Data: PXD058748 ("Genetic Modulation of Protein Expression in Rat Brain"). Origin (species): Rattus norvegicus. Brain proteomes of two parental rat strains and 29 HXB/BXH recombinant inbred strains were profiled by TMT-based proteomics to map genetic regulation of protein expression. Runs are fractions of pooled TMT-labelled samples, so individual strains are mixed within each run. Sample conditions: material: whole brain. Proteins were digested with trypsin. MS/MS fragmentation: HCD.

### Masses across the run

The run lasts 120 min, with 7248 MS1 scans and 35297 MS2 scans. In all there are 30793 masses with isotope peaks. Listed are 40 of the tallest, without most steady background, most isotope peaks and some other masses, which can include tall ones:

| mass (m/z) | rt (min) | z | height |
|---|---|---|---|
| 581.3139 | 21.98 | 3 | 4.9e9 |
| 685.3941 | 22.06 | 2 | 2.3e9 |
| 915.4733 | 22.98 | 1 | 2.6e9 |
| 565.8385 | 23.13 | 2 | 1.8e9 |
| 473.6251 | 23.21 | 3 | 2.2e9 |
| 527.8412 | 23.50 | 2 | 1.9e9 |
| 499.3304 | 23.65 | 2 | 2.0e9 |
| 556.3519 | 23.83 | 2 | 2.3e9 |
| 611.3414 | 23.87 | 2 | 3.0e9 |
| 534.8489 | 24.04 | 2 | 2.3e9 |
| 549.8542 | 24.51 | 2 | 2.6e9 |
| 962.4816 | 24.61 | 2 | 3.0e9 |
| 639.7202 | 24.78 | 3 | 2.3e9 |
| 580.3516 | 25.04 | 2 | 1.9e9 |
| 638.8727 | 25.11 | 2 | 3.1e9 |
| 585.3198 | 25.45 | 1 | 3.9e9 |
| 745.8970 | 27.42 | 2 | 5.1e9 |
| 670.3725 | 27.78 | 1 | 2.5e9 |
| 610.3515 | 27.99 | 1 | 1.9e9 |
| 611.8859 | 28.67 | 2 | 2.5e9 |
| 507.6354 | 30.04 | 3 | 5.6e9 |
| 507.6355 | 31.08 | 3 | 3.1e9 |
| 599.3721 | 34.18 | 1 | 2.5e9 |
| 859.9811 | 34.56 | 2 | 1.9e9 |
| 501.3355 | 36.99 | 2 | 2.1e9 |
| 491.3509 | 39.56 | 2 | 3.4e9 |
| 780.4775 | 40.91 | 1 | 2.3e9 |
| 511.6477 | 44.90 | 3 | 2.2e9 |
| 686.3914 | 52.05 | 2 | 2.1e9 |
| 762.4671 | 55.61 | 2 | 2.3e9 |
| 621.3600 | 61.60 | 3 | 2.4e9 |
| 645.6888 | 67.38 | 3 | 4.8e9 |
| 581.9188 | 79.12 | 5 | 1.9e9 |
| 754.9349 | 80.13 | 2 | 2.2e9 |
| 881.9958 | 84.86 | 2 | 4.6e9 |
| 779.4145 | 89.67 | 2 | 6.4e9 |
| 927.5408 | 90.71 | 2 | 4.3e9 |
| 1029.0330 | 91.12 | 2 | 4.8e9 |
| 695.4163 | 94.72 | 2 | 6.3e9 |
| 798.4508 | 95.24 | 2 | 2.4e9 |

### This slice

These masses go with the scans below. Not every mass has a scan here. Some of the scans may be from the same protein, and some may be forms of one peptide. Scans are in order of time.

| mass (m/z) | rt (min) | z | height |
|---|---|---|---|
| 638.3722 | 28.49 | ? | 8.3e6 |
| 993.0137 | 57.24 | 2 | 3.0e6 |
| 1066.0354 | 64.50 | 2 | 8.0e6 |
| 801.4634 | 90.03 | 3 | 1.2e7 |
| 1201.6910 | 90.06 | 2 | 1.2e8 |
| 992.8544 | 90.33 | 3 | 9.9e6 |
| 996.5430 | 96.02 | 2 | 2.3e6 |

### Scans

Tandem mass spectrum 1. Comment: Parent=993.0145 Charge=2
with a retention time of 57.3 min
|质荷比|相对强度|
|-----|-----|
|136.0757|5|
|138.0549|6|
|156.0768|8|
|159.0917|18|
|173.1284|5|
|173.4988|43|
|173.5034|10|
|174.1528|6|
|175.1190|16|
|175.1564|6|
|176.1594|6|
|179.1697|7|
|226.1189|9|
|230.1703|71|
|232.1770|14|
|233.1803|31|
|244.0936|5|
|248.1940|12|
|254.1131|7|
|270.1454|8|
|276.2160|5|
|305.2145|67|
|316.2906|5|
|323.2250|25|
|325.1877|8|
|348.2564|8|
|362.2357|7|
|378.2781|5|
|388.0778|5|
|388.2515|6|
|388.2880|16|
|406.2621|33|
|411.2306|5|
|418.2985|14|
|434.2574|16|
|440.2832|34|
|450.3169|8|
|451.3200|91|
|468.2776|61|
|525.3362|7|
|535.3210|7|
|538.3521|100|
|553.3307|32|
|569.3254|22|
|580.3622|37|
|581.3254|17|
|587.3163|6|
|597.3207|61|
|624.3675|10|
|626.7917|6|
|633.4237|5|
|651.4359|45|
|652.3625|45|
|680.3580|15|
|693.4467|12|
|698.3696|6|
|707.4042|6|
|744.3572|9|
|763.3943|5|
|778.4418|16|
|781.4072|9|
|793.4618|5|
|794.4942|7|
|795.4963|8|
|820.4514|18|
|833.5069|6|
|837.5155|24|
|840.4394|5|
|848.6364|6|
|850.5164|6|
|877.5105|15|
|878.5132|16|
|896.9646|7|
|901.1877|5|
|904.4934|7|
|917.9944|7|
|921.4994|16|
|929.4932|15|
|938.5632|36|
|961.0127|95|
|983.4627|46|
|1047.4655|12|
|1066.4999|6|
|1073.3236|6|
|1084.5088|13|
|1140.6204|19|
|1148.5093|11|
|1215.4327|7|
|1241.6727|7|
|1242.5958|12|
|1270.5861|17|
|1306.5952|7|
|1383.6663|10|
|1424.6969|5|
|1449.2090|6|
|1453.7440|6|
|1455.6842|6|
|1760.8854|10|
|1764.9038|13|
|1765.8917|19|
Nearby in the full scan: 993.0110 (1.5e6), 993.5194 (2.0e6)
Sequence: (tmtpro)-YEM(ox)TSDTWISK(tmtpro), 0.99
Ion assignments: 136.0757 [imm. Y] | 159.0917 [imm. W] | 305.2145 [tag ion] | 440.2832 [a1] | 451.3200 [y1] | 468.2776 [b1] | 538.3521 [y2] | 569.3254 [a2] | 597.3207 [b2] | 633.4237 [y3-H2O] | 651.4359 [y3] | 680.3580 [b3-CH4SO] | 744.3572 [b3] | 781.4072 [b4-CH4SO] | 837.5155 [y4] | 938.5632 [y5] | 961.0127 [precursor-CH4SO 2+] | 983.4627 [b6-CH4SO] | 1047.4655 [b6] | 1084.5088 [b7-CH4SO] | 1140.6204 [y7] | 1148.5093 [b7] | 1241.6727 [y8] | 1270.5861 [b8-CH4SO] | 1383.6663 [b9-CH4SO] | 1453.7440 [y10-CH4SO]

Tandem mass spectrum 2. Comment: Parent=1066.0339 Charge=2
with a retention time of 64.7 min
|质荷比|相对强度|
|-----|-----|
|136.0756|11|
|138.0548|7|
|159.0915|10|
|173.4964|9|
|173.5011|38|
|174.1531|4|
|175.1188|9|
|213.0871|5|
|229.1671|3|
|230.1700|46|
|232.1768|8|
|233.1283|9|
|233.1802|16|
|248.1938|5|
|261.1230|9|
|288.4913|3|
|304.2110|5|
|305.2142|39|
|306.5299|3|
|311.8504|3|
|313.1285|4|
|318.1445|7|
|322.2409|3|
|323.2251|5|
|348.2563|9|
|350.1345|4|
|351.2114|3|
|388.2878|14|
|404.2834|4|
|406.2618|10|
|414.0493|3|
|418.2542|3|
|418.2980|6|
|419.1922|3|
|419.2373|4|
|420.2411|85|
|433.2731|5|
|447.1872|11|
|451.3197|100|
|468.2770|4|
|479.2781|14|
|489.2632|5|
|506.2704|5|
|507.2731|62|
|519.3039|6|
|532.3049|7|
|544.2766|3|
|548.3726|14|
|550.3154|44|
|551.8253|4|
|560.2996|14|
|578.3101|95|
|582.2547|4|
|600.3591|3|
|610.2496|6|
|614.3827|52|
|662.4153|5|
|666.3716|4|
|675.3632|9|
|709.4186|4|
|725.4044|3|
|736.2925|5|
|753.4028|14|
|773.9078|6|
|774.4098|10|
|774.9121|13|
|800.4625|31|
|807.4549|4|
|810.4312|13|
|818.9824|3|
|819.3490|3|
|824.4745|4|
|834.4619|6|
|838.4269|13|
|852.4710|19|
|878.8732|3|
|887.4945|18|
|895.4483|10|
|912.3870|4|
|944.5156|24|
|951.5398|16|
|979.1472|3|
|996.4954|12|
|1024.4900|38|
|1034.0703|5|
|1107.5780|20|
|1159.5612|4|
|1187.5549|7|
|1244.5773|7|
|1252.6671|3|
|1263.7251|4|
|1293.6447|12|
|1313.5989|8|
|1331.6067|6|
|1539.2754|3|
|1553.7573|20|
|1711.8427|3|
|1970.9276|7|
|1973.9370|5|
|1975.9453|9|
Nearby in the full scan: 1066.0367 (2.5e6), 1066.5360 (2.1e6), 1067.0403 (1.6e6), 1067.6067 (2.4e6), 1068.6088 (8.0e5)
Sequence: (tmtpro)-DSAPYGEYGSWYK(tmtpro), 0.99
Ion assignments: 136.0756 [imm. Y] | 159.0915 [imm. W] | 233.1283 [internal PY-CO] | 261.1230 [internal PY] | 305.2142 [tag ion] | 318.1445 [internal PYG] | 350.1345 [internal YGE] | 419.1922 [internal SAPY] | 420.2411 [b1] | 447.1872 [internal PYGE] | 451.3197 [y1] | 479.2781 [a2] | 489.2632 [b2-H2O] | 507.2731 [b2] | 550.3154 [a3] | 560.2996 [b3-H2O] | 578.3101 [b3] | 610.2496 [internal PYGEY] | 614.3827 [y2] | 675.3632 [b4] | 800.4625 [y3] | 810.4312 [a5] | 838.4269 [b5] | 887.4945 [y4] | 895.4483 [b6] | 944.5156 [y5] | 996.4954 [a7] | 1024.4900 [b7] | 1107.5780 [y6] | 1159.5612 [a8] | 1187.5549 [b8] | 1244.5773 [b9] | 1293.6447 [y8] | 1313.5989 [b10-H2O] | 1331.6067 [b10] | 1553.7573 [y10] | 1711.8427 [y12]

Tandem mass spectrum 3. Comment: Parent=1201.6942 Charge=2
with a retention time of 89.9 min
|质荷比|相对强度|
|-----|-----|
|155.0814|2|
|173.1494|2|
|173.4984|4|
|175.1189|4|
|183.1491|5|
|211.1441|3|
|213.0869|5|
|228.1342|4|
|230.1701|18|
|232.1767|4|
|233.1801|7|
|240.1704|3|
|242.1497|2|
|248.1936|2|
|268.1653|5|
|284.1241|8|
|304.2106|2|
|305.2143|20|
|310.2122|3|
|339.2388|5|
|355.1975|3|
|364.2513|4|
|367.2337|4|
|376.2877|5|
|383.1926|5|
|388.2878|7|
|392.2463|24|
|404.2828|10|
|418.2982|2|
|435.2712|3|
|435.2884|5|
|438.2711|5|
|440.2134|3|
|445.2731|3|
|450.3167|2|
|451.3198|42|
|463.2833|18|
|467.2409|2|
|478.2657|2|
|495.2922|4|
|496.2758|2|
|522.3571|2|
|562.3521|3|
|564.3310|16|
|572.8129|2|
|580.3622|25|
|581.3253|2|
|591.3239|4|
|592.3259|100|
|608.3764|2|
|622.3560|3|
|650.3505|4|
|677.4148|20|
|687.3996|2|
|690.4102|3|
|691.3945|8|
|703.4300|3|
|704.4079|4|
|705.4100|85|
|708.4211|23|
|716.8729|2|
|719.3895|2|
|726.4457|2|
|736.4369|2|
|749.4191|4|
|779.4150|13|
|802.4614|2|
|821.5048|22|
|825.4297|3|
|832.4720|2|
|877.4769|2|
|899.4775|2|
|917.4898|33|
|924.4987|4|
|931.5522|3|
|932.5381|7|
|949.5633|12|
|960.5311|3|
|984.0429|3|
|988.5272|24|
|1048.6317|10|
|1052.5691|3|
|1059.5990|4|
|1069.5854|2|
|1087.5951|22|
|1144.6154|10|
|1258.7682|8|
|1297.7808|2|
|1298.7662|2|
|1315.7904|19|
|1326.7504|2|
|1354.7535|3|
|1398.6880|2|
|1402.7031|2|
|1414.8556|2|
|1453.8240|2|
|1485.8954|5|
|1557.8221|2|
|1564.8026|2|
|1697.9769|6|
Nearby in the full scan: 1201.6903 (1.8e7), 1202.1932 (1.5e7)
Sequence: (tmtpro)-SAELPDAVGPIVQLQEK(tmtpro), 0.99
Ion assignments: 155.0814 [internal GP] | 183.1491 [internal LP-CO] | 211.1441 [internal LP] | 213.0869 [internal PD] | 228.1342 [internal VQ] | 242.1497 [internal QL] | 268.1653 [internal GPI] | 284.1241 [internal PDA] | 305.2143 [tag ion] | 310.2122 [internal PIV] | 364.2513 [a1] | 367.2337 [internal VGPI] | 383.1926 [internal PDAV] | 392.2463 [b1] | 435.2884 [a2] | 438.2711 [internal PIVQ] | 440.2134 [internal PDAVG] | 445.2731 [b2-H2O] | 451.3198 [y1] | 463.2833 [b2] | 562.3521 [y2-H2O] | 564.3310 [a3] | 580.3622 [y2] | 592.3259 [b3] | 677.4148 [a4] | 687.3996 [b4-H2O] | 690.4102 [y3-H2O] | 691.3945 [y3-NH3] | 705.4100 [b4] | 708.4211 [y3] | 802.4614 [b5] | 821.5048 [y4] | 899.4775 [b6-H2O] | 917.4898 [b6] | 931.5522 [y5-H2O] | 932.5381 [y5-NH3] | 949.5633 [y5] | 960.5311 [a7] | 988.5272 [b7] | 1048.6317 [y6] | 1059.5990 [a8] | 1069.5854 [b8-H2O] | 1087.5951 [b8] | 1144.6154 [b9] | 1258.7682 [y8] | 1297.7808 [y9-H2O] | 1298.7662 [y9-NH3] | 1315.7904 [y9] | 1326.7504 [a11] | 1354.7535 [b11] | 1414.8556 [y10] | 1453.8240 [b12] | 1485.8954 [y11] | 1697.9769 [y13]

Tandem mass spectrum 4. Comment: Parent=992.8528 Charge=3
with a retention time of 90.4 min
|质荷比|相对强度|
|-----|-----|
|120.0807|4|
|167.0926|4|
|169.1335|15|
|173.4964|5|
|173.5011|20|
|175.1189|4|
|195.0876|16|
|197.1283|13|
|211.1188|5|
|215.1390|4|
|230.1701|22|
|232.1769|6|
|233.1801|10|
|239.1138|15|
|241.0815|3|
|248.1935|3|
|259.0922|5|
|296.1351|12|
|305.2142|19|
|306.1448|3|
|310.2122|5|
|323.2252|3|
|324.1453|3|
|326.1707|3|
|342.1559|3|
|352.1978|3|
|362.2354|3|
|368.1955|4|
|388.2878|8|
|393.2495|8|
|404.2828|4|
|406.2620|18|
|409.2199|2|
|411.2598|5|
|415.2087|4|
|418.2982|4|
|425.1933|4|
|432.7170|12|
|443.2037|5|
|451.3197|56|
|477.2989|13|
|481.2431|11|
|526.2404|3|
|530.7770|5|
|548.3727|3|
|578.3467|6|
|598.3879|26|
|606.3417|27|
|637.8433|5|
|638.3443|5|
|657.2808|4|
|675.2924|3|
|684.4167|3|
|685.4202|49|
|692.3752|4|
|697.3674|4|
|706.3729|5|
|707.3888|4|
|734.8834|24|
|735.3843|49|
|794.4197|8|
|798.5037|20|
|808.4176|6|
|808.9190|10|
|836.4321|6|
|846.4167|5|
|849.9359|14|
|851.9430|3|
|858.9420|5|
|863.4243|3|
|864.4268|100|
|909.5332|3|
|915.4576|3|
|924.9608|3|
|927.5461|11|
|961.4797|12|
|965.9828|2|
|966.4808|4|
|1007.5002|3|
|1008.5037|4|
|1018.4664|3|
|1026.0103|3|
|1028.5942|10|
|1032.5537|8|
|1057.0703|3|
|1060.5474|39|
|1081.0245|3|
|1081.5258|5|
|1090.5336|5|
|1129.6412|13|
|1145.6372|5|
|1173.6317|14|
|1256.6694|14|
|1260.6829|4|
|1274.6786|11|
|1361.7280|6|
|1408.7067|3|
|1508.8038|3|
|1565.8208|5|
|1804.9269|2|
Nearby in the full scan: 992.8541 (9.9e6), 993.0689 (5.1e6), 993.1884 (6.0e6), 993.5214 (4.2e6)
Sequence: (tmtpro)-TAEEEPVITHGFTMTTEISFK(tmtpro), 0.99
Ion assignments: 120.0807 [imm. F] | 167.0926 [internal HG-CO] | 169.1335 [internal PV-CO] | 195.0876 [internal HG] | 197.1283 [internal PV] | 211.1188 [internal TH-CO] | 215.1390 [internal IT] | 239.1138 [internal TH] | 241.0815 [internal EE-H2O] | 259.0922 [internal EE] | 296.1351 [internal THG] | 305.2142 [tag ion] | 306.1448 [internal GFT] | 310.2122 [internal PVI] | 326.1707 [internal EPV] | 342.1559 [internal HGF] | 352.1978 [internal ITH] | 406.2620 [b1] | 409.2199 [internal ITHG] | 411.2598 [internal PVIT] | 443.2037 [internal THGF] | 451.3197 [y1] | 477.2989 [b2] | 578.3467 [a3] | 598.3879 [y2] | 606.3417 [b3] | 685.4202 [y3] | 697.3674 [b10-H2O 2+] | 706.3729 [b10 2+] | 707.3888 [a4] | 734.8834 [b11 2+] | 735.3843 [b4] | 798.5037 [y4] | 808.4176 [b12 2+] | 808.9190 [b12 2+ iso1] | 836.4321 [a5] | 846.4167 [b5-H2O] | 849.9359 [b13-H2O 2+] | 851.9430 [y12 2+] | 858.9420 [b13 2+] | 864.4268 [b5] | 909.5332 [y5-H2O] | 915.4576 [b14-H2O 2+] | 927.5461 [y5] | 961.4797 [b6] | 965.9828 [b15-H2O 2+] | 966.4808 [b15-H2O 2+ iso1] | 1028.5942 [y6] | 1032.5537 [a7] | 1057.0703 [y16 2+] | 1060.5474 [b7] | 1081.0245 [b17-H2O 2+] | 1081.5258 [b17-H2O 2+ iso1] | 1129.6412 [y7] | 1145.6372 [a8] | 1173.6317 [b8] | 1256.6694 [b9-H2O] | 1260.6829 [y8] | 1274.6786 [b9] | 1361.7280 [y9] | 1508.8038 [y10] | 1565.8208 [y11]

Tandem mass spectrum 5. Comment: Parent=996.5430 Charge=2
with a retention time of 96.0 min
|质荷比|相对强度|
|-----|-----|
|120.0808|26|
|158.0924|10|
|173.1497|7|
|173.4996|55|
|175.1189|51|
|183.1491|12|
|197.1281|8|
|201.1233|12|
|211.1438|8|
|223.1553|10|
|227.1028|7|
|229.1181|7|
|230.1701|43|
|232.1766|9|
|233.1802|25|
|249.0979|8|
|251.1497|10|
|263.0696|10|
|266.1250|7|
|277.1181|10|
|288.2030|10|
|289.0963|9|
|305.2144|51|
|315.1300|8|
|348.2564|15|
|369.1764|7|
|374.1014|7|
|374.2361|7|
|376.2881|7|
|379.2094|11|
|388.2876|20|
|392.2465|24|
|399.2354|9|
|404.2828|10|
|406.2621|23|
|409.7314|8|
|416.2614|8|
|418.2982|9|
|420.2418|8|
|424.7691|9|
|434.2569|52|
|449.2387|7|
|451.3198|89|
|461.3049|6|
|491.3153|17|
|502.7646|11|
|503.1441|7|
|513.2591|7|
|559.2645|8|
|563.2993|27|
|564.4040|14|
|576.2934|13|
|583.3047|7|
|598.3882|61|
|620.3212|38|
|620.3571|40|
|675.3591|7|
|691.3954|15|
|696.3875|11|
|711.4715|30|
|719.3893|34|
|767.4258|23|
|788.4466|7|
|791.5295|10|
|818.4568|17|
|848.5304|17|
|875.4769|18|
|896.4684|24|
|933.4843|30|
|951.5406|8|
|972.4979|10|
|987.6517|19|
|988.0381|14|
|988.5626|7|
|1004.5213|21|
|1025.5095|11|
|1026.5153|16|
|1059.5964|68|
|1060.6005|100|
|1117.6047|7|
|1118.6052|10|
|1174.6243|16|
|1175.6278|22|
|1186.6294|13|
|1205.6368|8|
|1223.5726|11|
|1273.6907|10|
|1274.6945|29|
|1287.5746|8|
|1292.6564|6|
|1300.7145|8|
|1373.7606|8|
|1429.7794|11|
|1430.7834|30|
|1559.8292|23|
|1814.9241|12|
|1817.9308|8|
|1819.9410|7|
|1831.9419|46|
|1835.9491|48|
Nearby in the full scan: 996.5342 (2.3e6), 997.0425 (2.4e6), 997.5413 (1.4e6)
Sequence: (tmtpro)-EEGVVDALSIVC(cam)QLR, 0.99
Ion assignments: 158.0924 [y1-NH3] | 175.1189 [y1] | 288.2030 [y2] | 305.2144 [tag ion] | 399.2354 [y3-NH3] | 406.2621 [a1] | 416.2614 [y3] | 434.2569 [b1] | 559.2645 [y4-NH3] | 563.2993 [b2] | 576.2934 [y4] | 620.3212 [b3] | 675.3591 [y5] | 691.3954 [a4] | 719.3893 [b4] | 788.4466 [y6] | 818.4568 [b5] | 875.4769 [y7] | 933.4843 [b6] | 988.5626 [y8] | 1004.5213 [b7] | 1059.5964 [y9] | 1117.6047 [b8] | 1118.6052 [b8 iso1] | 1174.6243 [y10] | 1175.6278 [y10 iso1] | 1186.6294 [b9-H2O] | 1273.6907 [y11] | 1429.7794 [y13]

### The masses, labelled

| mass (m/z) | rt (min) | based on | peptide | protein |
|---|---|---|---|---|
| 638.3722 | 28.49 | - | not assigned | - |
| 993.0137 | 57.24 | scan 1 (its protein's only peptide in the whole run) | (tmtpro)-YEM(ox)TSDTWISK(tmtpro) | Dpp10 (rests on one peptide) |
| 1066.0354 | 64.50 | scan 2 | (tmtpro)-DSAPYGEYGSWYK(tmtpro) | Klc2 |
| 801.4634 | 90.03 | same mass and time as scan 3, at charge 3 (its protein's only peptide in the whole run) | (tmtpro)-SAELPDAVGPIVQLQEK(tmtpro) | Qki (rests on one peptide) |
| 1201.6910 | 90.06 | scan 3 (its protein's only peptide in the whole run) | (tmtpro)-SAELPDAVGPIVQLQEK(tmtpro) | Qki (rests on one peptide) |
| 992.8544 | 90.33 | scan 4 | (tmtpro)-TAEEEPVITHGFTMTTEISFK(tmtpro) | Plcb1 |
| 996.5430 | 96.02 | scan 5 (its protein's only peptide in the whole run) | (tmtpro)-EEGVVDALSIVC(cam)QLR | Ptprr (rests on one peptide) |